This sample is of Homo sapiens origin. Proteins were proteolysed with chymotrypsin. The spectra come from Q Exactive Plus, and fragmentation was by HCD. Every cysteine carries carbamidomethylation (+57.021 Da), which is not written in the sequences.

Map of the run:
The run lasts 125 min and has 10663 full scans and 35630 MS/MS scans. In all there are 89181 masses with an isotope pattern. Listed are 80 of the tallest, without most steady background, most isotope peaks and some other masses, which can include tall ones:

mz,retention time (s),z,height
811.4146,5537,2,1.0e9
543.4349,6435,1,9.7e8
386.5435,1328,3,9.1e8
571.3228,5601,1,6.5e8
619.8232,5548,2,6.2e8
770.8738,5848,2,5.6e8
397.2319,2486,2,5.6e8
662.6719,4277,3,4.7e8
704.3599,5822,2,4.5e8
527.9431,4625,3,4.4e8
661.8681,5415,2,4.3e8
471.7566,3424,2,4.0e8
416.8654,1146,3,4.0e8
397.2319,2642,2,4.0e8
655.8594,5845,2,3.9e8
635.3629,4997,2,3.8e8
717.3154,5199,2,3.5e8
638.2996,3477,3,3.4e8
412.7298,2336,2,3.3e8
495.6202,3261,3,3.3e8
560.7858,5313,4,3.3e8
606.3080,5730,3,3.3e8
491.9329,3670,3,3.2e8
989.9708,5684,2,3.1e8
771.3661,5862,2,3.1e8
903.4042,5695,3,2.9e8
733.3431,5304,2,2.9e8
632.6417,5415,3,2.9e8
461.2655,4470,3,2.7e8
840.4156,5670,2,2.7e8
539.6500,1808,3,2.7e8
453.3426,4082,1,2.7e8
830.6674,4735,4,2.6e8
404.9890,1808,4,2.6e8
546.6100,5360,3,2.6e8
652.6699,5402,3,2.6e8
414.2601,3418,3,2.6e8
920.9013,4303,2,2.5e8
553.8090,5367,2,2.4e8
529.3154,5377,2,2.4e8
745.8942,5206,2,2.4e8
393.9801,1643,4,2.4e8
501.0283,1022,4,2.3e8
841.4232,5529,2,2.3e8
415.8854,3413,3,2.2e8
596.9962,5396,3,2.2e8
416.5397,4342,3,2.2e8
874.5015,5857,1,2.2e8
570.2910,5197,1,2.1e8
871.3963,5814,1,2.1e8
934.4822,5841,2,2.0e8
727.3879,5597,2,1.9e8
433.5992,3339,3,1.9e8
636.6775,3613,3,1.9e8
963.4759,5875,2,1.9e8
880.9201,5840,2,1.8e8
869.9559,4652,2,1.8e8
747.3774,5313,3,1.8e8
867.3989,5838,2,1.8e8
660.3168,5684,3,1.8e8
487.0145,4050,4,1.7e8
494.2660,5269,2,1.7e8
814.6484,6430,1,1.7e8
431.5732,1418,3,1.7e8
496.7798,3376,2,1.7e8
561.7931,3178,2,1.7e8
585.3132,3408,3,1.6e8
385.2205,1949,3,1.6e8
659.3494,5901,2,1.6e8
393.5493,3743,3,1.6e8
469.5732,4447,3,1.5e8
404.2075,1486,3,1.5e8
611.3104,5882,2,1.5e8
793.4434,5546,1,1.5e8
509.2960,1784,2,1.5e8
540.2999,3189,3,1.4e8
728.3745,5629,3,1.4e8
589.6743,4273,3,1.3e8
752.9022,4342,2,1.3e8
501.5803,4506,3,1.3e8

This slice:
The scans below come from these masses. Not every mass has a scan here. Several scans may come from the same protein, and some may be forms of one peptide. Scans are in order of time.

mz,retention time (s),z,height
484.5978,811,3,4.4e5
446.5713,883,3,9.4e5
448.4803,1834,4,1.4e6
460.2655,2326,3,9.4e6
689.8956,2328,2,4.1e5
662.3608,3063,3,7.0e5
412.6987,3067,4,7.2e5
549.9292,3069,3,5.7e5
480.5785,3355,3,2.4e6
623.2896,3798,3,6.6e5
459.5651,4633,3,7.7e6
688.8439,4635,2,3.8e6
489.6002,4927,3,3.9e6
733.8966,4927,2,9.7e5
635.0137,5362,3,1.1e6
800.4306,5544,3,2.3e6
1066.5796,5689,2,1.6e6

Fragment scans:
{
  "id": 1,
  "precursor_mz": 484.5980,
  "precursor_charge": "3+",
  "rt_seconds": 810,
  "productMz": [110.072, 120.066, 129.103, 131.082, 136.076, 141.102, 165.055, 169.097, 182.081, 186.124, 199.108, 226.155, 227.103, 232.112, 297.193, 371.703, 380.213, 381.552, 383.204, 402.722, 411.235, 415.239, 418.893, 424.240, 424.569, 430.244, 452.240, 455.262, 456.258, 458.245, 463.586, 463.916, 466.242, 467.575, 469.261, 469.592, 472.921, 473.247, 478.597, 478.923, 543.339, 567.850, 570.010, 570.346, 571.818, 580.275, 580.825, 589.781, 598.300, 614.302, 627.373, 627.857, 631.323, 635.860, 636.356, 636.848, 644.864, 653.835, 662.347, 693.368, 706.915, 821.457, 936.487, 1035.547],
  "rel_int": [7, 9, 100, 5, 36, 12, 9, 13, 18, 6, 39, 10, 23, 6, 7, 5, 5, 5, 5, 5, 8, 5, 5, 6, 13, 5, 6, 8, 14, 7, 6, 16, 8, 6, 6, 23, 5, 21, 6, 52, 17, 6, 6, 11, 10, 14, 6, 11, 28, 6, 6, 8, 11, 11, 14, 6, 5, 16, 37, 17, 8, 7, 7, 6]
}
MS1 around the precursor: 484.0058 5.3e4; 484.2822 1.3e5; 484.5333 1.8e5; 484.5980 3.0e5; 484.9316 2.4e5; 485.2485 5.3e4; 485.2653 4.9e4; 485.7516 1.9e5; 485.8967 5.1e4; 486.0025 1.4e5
Leading candidate: KKCVDKIRNQY (confident)
Fragment matches:
ion	m/z
y1	182.081
y4	580.275
y5	693.368
y6	821.457
y6++	411.235
y7	936.487
y8	1035.547
y9++	598.300
y10++	662.347
b2++	129.103
b5	631.323
b6++	380.213
b9++	571.818
b10++	635.860
y6-NH3++	402.722
y9-NH3++	589.781
y10-NH3++	653.835
b5-NH3	614.302
b6-NH3++	371.703
parent-H2O+++	478.597
parent-NH3+++	478.923
Y immonium	136.076
b10++ isotope	636.356

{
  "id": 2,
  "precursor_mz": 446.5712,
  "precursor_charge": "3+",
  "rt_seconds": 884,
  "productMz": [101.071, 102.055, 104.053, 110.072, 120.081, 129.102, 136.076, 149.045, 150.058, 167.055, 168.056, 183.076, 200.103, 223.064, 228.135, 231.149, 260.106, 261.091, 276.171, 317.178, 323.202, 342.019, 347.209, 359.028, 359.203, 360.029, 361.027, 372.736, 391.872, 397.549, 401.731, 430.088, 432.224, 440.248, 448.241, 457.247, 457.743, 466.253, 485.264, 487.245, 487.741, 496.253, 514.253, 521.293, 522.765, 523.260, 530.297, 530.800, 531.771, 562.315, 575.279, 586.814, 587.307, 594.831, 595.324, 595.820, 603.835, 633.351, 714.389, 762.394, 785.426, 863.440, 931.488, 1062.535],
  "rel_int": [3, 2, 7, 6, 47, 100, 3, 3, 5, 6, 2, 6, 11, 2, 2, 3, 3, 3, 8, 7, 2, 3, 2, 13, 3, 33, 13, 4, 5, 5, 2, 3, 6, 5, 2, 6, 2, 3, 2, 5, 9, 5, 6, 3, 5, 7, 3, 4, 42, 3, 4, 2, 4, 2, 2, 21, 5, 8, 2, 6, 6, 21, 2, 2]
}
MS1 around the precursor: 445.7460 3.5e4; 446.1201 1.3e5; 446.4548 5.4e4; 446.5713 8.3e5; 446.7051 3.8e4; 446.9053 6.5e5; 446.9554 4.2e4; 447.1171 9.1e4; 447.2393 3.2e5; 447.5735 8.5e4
Leading candidate: FKAQTEARKQM (confident)
Fragment matches:
ion	m/z
y1	150.058
y4	562.315
y5	633.351
y5++	317.178
y6	762.394
y7	863.440
y7++	432.224
y8++	496.253
y9	1062.535
y9++	531.771
y10++	595.820
y10+++	397.549
b2	276.171
b3	347.209
b9++	530.800
b10++	594.831
y2-H2O	260.106
y2-NH3	261.091
y8-H2O++	487.245
y8-NH3++	487.741
y9-H2O++	522.765
y9-NH3++	523.260
y10-H2O++	586.814
y10-NH3++	587.307
b8-H2O++	457.743
int(AQ)	200.103
Q immonium	101.071
E immonium	102.055
M immonium	104.053
F immonium	120.081

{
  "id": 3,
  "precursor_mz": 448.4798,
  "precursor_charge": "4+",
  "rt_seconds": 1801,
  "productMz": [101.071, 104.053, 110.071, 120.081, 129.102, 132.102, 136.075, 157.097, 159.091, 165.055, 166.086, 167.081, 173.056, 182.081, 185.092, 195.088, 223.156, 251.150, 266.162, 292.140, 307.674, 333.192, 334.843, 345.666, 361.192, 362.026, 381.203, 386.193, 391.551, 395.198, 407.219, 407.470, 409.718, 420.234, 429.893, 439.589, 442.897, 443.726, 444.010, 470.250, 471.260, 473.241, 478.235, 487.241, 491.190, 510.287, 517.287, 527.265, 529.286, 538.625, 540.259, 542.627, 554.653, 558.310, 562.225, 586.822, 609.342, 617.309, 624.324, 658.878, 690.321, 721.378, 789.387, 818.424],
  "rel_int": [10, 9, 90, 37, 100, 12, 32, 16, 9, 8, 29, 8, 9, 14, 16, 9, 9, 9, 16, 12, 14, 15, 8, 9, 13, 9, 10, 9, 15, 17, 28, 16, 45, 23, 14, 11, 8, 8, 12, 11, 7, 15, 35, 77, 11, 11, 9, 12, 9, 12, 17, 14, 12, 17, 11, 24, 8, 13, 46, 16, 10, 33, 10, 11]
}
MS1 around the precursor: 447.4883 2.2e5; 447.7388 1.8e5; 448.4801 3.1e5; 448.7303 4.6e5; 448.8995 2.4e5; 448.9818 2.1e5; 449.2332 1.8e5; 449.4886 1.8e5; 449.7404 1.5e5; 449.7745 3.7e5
Leading candidate: CSKDAKVPSPPPGHKW (confident)
Fragment matches:
ion	m/z
y2	333.192
y3	470.250
y4	527.265
y5	624.324
y6	721.378
y6++	361.192
y7	818.424
y7++	409.718
y9+++	334.843
b4	491.190
b5	562.225
b6	690.321
b6++	345.666
b7	789.387
b7++	395.198
b8++	443.726
b9++	487.241
b7-H2O++	386.193
b9-H2O++	478.235
int(PS-CO)	157.097
int(PS-H2O)	167.081
int(PS)	185.092
int(GH)	195.088
int(HK)	266.162
int(PGH)	292.140
int(PGHK)	420.234
int(PPGHK)	517.287
H immonium	110.071
W immonium	159.091

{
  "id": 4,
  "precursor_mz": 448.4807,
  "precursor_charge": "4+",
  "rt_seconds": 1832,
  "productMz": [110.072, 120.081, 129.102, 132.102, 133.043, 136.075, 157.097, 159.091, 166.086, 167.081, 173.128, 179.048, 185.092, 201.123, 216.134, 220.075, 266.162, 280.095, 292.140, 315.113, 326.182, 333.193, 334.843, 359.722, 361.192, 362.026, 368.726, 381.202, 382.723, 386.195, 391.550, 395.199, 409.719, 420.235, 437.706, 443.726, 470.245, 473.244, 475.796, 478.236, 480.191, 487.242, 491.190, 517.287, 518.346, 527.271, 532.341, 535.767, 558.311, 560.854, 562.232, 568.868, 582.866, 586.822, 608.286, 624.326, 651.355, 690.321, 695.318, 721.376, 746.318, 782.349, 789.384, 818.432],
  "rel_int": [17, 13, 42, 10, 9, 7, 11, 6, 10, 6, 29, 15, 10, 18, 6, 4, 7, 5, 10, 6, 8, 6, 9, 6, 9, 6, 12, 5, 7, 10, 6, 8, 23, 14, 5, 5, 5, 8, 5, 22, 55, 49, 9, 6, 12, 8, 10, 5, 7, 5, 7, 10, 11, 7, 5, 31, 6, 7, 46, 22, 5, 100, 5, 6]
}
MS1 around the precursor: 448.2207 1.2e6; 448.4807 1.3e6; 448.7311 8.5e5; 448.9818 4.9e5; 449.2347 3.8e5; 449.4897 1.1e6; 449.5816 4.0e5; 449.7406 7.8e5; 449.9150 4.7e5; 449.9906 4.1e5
Same precursor as scan 3. Recurring here: scan 3's y3, y4, y5, y6, y6++, y7, y7++ and y9+++.
Leading candidate: CSKDAKVPSPPPGHKW (confident)
Fragment matches:
ion	m/z
y2	333.193
y3	470.245
y4	527.271
y5	624.326
y6	721.376
y6++	361.192
y7	818.432
y7++	409.719
y9+++	334.843
b4	491.190
b5	562.232
b6	690.321
b7	789.384
b7++	395.199
b8++	443.726
b9++	487.242
b10++	535.767
b7-H2O++	386.195
b9-H2O++	478.236
a1	133.043
a2	220.075
int(PGH)	292.140
int(PGHK)	420.235
int(PPGHK)	517.287
H immonium	110.072
W immonium	159.091

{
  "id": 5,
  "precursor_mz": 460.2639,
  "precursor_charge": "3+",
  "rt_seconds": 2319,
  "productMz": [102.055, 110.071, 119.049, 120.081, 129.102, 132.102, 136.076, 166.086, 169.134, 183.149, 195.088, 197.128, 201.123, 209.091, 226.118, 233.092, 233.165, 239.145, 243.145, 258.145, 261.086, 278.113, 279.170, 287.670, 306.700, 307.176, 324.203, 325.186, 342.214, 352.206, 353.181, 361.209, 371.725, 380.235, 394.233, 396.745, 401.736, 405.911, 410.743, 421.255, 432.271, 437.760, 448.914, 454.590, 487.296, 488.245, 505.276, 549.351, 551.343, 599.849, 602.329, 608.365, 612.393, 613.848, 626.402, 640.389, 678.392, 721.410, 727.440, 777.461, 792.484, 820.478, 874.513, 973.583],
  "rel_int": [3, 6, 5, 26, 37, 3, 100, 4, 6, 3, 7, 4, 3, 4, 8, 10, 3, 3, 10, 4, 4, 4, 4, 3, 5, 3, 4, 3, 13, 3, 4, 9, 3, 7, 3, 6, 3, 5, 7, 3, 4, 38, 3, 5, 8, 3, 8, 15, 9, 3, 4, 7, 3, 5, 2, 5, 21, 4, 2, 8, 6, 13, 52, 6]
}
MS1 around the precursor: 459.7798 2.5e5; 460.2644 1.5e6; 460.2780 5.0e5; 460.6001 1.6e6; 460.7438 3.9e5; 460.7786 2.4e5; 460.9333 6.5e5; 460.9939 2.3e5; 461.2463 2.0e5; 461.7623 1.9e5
Leading candidate: YNKVPVEKRVF (confident)
Fragment matches:
ion	m/z
y1	166.086
y3	421.255
y4	549.351
y5	678.392
y6	777.461
y7	874.513
y7++	437.760
y8	973.583
y8++	487.296
y9++	551.343
y10++	608.365
y10+++	405.911
b2	278.113
b4	505.276
b5	602.329
y10-NH3++	599.849
b2-NH3	261.086
b4-NH3	488.245
parent-NH3+++	454.590
int(VP-CO)	169.134
int(VP)	197.128
int(NK)	243.145
int(EK)	258.145
int(NKV)	342.214
E immonium	102.055
F immonium	120.081
Y immonium	136.076

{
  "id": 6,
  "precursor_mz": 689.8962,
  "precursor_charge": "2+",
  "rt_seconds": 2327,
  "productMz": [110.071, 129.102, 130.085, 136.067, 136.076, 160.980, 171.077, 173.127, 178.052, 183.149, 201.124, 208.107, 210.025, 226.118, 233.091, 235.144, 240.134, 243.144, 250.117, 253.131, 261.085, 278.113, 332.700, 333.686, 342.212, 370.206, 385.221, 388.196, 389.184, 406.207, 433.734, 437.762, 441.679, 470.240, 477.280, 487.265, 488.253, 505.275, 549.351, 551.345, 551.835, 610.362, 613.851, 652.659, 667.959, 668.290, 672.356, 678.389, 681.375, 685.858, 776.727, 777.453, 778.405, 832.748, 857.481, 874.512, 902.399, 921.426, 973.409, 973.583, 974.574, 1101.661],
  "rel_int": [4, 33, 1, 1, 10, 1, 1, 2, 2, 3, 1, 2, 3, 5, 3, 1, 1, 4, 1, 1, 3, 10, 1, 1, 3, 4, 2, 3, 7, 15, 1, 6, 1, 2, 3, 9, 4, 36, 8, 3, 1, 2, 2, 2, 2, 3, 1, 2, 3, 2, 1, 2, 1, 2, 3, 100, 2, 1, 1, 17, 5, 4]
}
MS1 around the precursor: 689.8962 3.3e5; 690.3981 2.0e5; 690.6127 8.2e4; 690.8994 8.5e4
The same neutral mass as scan 5, in a different charge state and at about the same time. The peaks in common include that scan's b4, y4, y5, y6, y7, y7++, y8 and y9++.
Leading candidate: YNKVPVEKRVF (confident)
Fragment matches:
ion	m/z
y4	549.351
y5	678.389
y6	777.453
y7	874.512
y7++	437.762
y8	973.583
y9	1101.661
y9++	551.345
b2	278.113
b3	406.207
b4	505.275
y7-NH3	857.481
b2-NH3	261.085
b3-H2O	388.196
b3-NH3	389.184
b4-H2O	487.265
b4-NH3	488.253
a2	250.117
a4	477.280
parent-NH3++	681.375
int(NK)	243.144
int(NKV)	342.212
int(PVEKR)	610.362
Y immonium	136.076

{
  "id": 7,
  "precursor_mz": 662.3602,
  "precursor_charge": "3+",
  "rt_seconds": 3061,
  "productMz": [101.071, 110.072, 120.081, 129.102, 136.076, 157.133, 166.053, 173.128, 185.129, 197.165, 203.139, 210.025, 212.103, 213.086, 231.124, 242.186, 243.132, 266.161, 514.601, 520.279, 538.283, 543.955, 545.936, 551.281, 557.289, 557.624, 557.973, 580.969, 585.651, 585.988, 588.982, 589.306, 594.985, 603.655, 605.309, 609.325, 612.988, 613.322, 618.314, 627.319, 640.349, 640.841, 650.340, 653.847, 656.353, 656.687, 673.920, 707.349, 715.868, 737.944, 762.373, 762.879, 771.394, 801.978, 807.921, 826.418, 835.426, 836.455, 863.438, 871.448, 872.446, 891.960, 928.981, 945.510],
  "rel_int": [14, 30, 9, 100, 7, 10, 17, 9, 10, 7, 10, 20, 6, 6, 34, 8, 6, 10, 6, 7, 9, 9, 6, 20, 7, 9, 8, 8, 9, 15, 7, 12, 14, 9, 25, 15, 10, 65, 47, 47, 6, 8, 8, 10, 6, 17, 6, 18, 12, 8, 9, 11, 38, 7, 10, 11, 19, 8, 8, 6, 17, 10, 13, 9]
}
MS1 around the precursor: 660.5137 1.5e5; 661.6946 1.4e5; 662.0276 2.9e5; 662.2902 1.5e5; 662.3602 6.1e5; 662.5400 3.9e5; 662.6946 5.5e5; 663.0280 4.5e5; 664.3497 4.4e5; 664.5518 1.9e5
Leading candidate: KLEVQATDREENKQIAL (confident)
Fragment matches:
ion	m/z
y2	203.139
y14++	807.921
y15++	872.446
y16++	928.981
b2	242.186
b11++	650.340
b12++	707.349
b13++	771.394
b14++	835.426
b15++	891.960
y2-H2O	185.129
y15-H2O++	863.438
b13-NH3++	762.879
b14-H2O++	826.418
parent-H2O+++	656.353
parent-NH3+++	656.687
Q immonium	101.071

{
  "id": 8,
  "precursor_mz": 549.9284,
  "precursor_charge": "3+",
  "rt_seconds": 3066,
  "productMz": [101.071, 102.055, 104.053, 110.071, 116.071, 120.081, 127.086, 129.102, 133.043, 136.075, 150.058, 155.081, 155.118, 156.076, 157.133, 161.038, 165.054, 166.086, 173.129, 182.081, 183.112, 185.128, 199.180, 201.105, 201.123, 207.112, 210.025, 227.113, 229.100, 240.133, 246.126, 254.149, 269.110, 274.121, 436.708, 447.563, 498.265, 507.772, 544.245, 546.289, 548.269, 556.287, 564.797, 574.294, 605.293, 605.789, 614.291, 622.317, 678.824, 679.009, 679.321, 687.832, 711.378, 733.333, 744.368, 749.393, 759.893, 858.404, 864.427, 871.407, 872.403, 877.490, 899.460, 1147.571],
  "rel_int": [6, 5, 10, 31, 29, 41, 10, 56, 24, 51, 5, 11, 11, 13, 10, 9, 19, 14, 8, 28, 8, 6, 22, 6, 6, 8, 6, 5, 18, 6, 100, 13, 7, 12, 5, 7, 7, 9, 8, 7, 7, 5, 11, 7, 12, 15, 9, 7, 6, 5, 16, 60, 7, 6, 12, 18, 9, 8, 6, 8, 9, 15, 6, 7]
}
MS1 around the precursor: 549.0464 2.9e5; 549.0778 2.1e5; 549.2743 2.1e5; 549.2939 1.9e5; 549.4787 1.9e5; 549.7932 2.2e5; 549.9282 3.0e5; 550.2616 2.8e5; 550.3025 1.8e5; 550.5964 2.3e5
Leading candidate: CIMDNHKERIANF (confident)
Fragment matches:
ion	m/z
y1	166.086
y6	749.393
y7	877.490
y8++	507.772
y9++	564.797
y10++	622.317
y11++	687.832
y12++	744.368
b2	274.121
y9-NH3++	556.287
y11-H2O++	678.824
y11-NH3++	679.321
b12-NH3++	733.333
a1	133.043
a2	246.126
parent-NH3+++	544.245
int(IA-CO)	157.133
int(IA)	185.128
E immonium	102.055
M immonium	104.053
H immonium	110.071
F immonium	120.081

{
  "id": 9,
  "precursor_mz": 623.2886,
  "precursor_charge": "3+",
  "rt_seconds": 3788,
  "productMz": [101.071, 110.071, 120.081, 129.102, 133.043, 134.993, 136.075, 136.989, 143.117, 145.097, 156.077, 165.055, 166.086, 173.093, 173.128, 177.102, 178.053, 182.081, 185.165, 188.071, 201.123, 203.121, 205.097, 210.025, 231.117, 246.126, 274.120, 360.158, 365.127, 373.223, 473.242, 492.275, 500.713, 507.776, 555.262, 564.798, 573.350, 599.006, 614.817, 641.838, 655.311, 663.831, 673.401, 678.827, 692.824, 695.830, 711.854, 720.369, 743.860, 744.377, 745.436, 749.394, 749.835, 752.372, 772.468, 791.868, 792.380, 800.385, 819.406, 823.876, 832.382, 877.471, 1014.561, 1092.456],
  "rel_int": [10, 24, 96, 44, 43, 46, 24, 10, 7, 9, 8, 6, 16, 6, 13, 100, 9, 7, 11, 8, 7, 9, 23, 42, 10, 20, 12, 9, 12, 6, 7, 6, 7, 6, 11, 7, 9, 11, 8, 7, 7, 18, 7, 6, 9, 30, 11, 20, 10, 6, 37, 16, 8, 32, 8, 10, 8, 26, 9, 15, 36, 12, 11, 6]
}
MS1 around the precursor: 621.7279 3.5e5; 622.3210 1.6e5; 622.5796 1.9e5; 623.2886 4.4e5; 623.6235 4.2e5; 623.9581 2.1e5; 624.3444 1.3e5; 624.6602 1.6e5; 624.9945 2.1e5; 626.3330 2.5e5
Compared with scan 8, the neutral mass is about 220.08 Da heavier. The peaks in common include that scan's y1, y6, y8++ and y9++.
Leading candidate: GFCIM(+15.99)DNHKERIANF (confident)
Fragment matches:
ion	m/z
y1	166.086
y6	749.394
y8++	507.776
y9++	564.798
y11++	695.830
y12++	752.372
y13++	832.382
y13+++	555.262
b2	205.097
b3	365.127
y11-CH4SO++	663.831
y12-CH4SO++	720.369
y12-NH3++	743.860
y13-CH4SO++	800.385
y13-NH3++	823.876
a2	177.102
int(CI-CO)	246.126
int(CI)	274.120
H immonium	110.071
F immonium	120.081
C(cam) immonium	133.043

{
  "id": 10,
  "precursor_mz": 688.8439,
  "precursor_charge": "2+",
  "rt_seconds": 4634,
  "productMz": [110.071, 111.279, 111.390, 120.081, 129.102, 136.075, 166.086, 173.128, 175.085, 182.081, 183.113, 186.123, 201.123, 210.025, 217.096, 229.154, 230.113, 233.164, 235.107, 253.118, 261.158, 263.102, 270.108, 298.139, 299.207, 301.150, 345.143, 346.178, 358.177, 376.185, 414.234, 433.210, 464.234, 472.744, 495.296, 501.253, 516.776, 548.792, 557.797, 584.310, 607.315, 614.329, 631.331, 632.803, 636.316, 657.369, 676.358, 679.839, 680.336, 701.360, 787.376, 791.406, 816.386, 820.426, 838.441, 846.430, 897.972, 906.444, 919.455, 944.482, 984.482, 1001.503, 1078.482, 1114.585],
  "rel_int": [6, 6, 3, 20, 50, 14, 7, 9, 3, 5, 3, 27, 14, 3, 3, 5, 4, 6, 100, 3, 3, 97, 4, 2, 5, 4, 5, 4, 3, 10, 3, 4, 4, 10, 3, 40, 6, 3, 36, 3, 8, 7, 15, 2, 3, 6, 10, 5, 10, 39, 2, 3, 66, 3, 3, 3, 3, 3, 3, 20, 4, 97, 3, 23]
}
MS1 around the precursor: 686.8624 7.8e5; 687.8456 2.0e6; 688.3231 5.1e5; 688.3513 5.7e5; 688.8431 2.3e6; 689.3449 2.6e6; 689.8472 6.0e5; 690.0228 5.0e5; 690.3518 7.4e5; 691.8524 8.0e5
Leading candidate: DFLGKDSIRYY (confident)
Fragment matches:
ion	m/z
y1	182.081
y2	345.143
y4	614.329
y5	701.360
y6	816.386
y7	944.482
y7++	472.744
y8	1001.503
y9	1114.585
y9++	557.797
y10++	631.331
b2	263.102
b3	376.185
b4	433.210
b9++	516.776
y7-NH3++	464.234
y8-NH3	984.482
y9-H2O++	548.792
b3-H2O	358.177
a2	235.107
parent-H2O++	679.839
parent-NH3++	680.336
int(SI-CO)	173.128
int(SI-H2O)	183.113
int(GK)	186.123
int(SI)	201.123
int(FL-CO)	233.164
int(FL)	261.158
int(LGK)	299.207
int(GKD)	301.150
int(LGKD)	414.234
F immonium	120.081
Y immonium	136.075

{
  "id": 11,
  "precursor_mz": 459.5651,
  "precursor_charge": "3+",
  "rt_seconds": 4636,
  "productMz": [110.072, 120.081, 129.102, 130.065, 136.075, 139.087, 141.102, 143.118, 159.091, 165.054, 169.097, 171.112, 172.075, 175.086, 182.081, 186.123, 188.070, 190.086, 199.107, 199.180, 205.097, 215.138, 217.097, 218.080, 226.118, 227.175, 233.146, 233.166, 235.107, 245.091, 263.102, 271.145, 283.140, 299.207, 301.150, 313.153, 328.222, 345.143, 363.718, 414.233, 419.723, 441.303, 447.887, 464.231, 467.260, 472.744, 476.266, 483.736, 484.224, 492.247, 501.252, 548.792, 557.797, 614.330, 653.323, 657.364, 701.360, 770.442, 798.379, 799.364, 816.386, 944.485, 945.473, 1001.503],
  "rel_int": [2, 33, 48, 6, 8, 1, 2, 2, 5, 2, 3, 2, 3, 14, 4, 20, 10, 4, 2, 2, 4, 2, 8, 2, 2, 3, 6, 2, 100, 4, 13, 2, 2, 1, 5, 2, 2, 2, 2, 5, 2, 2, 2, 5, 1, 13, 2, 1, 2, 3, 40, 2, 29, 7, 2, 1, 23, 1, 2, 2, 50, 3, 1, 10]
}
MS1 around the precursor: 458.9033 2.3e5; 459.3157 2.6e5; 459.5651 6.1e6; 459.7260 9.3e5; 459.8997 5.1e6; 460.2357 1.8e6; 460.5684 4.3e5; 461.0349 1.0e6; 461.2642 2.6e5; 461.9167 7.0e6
Same neutral mass as scan 10, at another charge and at about the same time. The peaks in common include scan 10's y2, y4, y5, y6, y7, y7++, y8 and y9++.
Leading candidate: DFLGKDSIRYY (confident)
Fragment matches:
ion	m/z
y1	182.081
y2	345.143
y4	614.330
y5	701.360
y6	816.386
y7	944.485
y7++	472.744
y8	1001.503
y9++	557.797
b2	263.102
y6-H2O	798.379
y6-NH3	799.364
y7-NH3++	464.231
y8-H2O++	492.247
y9-H2O++	548.792
b2-H2O	245.091
a2	235.107
int(LG-CO)	143.118
int(LG)	171.112
int(GK)	186.123
int(LGK)	299.207
int(GKD)	301.150
int(LGKD)	414.233
F immonium	120.081
Y immonium	136.075

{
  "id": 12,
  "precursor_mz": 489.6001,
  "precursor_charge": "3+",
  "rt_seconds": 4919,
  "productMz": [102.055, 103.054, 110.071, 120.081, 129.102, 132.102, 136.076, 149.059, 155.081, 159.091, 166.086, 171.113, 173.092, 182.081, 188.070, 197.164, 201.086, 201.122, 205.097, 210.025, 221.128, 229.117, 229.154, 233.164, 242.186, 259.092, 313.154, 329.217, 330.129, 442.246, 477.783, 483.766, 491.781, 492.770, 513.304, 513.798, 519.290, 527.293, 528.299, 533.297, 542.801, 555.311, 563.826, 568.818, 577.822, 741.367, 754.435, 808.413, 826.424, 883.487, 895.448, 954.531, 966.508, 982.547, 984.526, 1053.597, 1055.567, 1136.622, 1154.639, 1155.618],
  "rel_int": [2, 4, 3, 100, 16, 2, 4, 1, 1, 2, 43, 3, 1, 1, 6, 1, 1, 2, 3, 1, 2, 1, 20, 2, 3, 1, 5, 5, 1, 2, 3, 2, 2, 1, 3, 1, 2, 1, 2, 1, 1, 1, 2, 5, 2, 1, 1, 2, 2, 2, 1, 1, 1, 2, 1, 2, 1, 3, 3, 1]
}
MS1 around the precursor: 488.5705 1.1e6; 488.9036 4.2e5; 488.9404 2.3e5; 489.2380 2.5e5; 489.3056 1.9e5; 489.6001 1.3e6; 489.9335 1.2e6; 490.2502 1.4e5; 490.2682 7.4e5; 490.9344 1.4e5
Leading candidate: KLSPKAEEVATFF (confident)
Fragment matches:
ion	m/z
y1	166.086
y2	313.154
b2	242.186
b3	329.217
b8	883.487
b8++	442.246
b9	982.547
b9++	491.781
b10	1053.597
b11	1154.639
b11++	577.822
b11-H2O	1136.622
b11-H2O++	568.818
int(AT-H2O)	155.081
int(VA)	171.113
int(AT)	173.092
int(AE)	201.086
int(LS)	201.122
int(EV)	229.117
int(EE)	259.092
int(AEE)	330.129
E immonium	102.055
F immonium	120.081

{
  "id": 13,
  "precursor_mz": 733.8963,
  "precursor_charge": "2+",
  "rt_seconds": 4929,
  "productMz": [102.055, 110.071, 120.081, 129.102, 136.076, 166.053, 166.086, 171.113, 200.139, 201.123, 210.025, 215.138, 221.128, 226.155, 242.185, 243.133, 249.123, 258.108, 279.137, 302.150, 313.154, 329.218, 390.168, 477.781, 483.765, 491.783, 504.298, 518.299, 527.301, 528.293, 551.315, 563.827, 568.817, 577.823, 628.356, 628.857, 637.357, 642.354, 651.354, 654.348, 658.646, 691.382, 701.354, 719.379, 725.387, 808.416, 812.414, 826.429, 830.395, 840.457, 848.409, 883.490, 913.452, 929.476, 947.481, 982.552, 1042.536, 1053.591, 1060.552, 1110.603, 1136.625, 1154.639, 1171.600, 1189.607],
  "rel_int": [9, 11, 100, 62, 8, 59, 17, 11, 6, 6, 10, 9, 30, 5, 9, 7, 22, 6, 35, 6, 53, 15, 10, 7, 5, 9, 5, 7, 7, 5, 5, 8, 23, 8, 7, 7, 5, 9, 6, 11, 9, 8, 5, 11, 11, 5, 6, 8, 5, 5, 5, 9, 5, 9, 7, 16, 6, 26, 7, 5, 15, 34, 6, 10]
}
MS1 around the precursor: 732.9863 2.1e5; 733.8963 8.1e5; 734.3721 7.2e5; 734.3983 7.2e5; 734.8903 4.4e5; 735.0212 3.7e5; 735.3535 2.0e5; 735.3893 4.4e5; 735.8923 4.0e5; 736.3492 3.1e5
The same neutral mass as scan 12, in a different charge state and at about the same time. Shared peaks include that scan's b8, b9, b9++, b10, b11, b11++, y1 and y2.
Leading candidate: KLSPKAEEVATFF (confident)
Fragment matches:
ion	m/z
y1	166.086
y2	313.154
b2	242.185
b3	329.218
b8	883.490
b9	982.552
b9++	491.783
b10	1053.591
b10++	527.301
b11	1154.639
b11++	577.823
b12++	651.354
b10-H2O++	518.299
b11-H2O	1136.625
b11-H2O++	568.817
b12-H2O++	642.354
parent-NH3++	725.387
int(VA)	171.113
int(KA)	200.139
int(LS)	201.123
int(TF-CO)	221.128
int(PK)	226.155
int(TF)	249.123
int(PKAEEV)	654.348
E immonium	102.055
F immonium	120.081

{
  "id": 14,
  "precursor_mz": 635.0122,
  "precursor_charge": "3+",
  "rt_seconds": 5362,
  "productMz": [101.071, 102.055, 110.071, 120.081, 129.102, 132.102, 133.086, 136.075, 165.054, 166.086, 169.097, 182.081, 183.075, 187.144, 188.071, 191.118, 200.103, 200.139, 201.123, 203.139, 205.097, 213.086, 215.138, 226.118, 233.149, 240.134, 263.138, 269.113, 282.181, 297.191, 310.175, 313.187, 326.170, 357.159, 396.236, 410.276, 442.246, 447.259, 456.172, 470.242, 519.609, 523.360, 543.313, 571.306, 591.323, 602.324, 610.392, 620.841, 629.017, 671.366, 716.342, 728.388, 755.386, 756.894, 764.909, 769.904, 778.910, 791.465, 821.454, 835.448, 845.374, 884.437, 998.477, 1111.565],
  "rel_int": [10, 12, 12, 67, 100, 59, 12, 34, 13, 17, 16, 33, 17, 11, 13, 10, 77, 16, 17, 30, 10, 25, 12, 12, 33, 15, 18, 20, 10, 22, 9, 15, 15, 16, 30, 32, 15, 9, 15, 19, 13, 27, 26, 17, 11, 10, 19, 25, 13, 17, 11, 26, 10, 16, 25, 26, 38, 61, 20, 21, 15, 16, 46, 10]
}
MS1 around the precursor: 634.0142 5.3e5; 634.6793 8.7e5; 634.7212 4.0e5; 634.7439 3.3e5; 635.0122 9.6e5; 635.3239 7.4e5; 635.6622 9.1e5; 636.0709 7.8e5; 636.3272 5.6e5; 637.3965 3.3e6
Leading candidate: KELTAPDENIPAKILSY picked at isotope +1 (fairly confident)
Fragment matches:
ion	m/z
y1	182.081
y2	269.113
y7	791.465
y7++	396.236
b5	543.313
b7	755.386
b8	884.437
b9	998.477
b10	1111.565
b2-H2O	240.134
int(IPA)	282.181
int(PAK)	297.191
int(IPAK)	410.276
int(PDEN)	456.172
int(PAKIL)	523.360
int(PAKILS)	610.392
E immonium	102.055
Y immonium	136.075

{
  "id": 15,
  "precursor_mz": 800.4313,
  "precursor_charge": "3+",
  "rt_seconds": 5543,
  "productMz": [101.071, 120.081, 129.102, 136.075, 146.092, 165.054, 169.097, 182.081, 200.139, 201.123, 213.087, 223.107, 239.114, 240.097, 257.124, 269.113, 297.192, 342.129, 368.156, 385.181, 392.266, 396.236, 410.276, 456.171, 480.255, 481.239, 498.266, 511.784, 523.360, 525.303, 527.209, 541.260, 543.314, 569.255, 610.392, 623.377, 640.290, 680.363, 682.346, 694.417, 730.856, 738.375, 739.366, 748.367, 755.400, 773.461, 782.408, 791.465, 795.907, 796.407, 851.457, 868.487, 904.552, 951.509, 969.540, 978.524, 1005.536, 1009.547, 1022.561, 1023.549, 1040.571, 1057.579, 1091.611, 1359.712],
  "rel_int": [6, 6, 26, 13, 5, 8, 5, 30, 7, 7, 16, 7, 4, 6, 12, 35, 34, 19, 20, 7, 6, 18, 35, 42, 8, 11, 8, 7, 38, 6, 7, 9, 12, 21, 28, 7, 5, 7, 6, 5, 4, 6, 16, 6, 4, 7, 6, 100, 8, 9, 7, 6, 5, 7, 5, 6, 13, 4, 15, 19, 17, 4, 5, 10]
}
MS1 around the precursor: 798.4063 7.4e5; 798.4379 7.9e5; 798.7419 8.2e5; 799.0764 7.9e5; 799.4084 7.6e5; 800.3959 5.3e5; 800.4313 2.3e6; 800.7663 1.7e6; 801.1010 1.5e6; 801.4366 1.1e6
Leading candidate: QQQLKELTAPDENIPAKILSY (confident)
Fragment matches:
ion	m/z
y1	182.081
y2	269.113
y5	623.377
y6	694.417
y7	791.465
y7++	396.236
y8	904.552
y12	1359.712
y12++	680.363
y17++	951.509
b2	257.124
b3	385.181
b4	498.266
b6	755.400
b7	868.487
b8	969.540
b9	1040.571
b13++	748.367
b18++	1009.547
y7-H2O	773.461
b2-H2O	239.114
b2-NH3	240.097
b3-NH3	368.156
b4-H2O	480.255
b4-NH3	481.239
b6-NH3	738.375
b7-NH3	851.457
b9-H2O	1022.561
b9-NH3	1023.549
b9-H2O++	511.784
b12-H2O++	682.346
b13-H2O++	739.366
b14-H2O++	795.907
b14-NH3++	796.407
b19-NH3++	1057.579
a1	101.071
int(AP)	169.097
int(AK)	200.139
int(LS)	201.123
int(PD)	213.087
int(PAK)	297.192
int(PDE)	342.129
int(IPAK)	410.276
int(PDEN)	456.171
int(PAKIL)	523.360
int(PDENI)	569.255
int(PAKILS)	610.392
Y immonium	136.075

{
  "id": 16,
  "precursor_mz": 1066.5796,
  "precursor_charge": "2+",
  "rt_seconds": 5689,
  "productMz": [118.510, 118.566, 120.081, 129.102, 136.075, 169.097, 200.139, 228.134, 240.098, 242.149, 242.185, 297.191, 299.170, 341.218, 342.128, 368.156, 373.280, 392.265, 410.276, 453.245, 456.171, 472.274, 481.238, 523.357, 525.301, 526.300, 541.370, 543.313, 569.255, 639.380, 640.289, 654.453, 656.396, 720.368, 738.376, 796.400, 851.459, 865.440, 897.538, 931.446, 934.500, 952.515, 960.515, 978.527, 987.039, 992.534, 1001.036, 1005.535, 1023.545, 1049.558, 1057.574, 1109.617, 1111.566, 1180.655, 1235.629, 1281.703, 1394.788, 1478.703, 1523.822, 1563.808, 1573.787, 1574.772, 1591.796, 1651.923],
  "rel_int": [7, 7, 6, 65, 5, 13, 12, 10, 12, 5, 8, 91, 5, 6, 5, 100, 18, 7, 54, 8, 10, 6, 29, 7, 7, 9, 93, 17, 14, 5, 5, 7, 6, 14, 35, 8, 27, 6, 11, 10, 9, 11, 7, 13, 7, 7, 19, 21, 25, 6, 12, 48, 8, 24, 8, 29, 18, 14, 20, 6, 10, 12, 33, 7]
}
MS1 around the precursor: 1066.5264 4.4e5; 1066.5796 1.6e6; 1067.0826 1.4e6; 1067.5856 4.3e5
Leading candidate: (-17.03)-QQQLKELTAPDENIPAKIL (confident)
Fragment matches:
ion	m/z
y3	373.280
y5	541.370
y6	654.453
y8	897.538
y10	1109.617
y11	1180.655
y12	1281.703
y13	1394.788
y14	1523.822
y15	1651.923
b2	240.098
b3	368.156
b4	481.238
b6	738.376
b7	851.459
b8	952.515
b9	1023.545
b11	1235.629
b13	1478.703
b14	1591.796
b14++	796.400
b18++	1001.036
b6-H2O	720.368
b8-H2O	934.500
b9-H2O	1005.535
b14-H2O	1573.787
b14-NH3	1574.772
a4	453.245
a14	1563.808
parent-H2O++	1057.574
int(AP)	169.097
int(AK)	200.139
int(NI)	228.134
int(QL)	242.149
int(LK)	242.185
int(PAK)	297.191
int(PDE)	342.128
int(IPAK)	410.276
int(PDEN)	456.171
int(KELT)	472.274
int(PDENI)	569.255

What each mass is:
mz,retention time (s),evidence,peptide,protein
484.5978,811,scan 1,KKCVDKIRNQY,TOP1
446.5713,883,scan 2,FKAQTEARKQM,TOP1
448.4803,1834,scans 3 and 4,CSKDAKVPSPPPGHKW,TOP1
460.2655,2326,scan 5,YNKVPVEKRVF,TOP1
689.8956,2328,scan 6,YNKVPVEKRVF,TOP1
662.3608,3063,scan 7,KLEVQATDREENKQIAL,TOP1
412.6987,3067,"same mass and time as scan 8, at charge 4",CIMDNHKERIANF,TOP1
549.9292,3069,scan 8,CIMDNHKERIANF,TOP1
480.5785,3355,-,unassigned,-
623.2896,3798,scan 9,GFCIM(+15.99)DNHKERIANF,TOP1
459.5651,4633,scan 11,DFLGKDSIRYY,TOP1
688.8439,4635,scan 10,DFLGKDSIRYY,TOP1
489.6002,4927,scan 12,KLSPKAEEVATFF,TOP1
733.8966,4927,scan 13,KLSPKAEEVATFF,TOP1
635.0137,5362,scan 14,KELTAPDENIPAKILSY picked at isotope +1,TOP1
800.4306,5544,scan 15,QQQLKELTAPDENIPAKILSY,TOP1
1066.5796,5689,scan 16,(-17.03)-QQQLKELTAPDENIPAKIL,TOP1

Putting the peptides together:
- Scans 1, 2, 3, 4, 5, 6, 7, 8, 9, 10, 11, 12, 13, 14, 15 and 16: 12 peptides of DNA topoisomerase 1 (TOP1, P11387). These scans cover residues 248-260, 309-319, 339-353, 386-401, 451-461, 528-548, 599-619 and 700-716 of its 765 residues.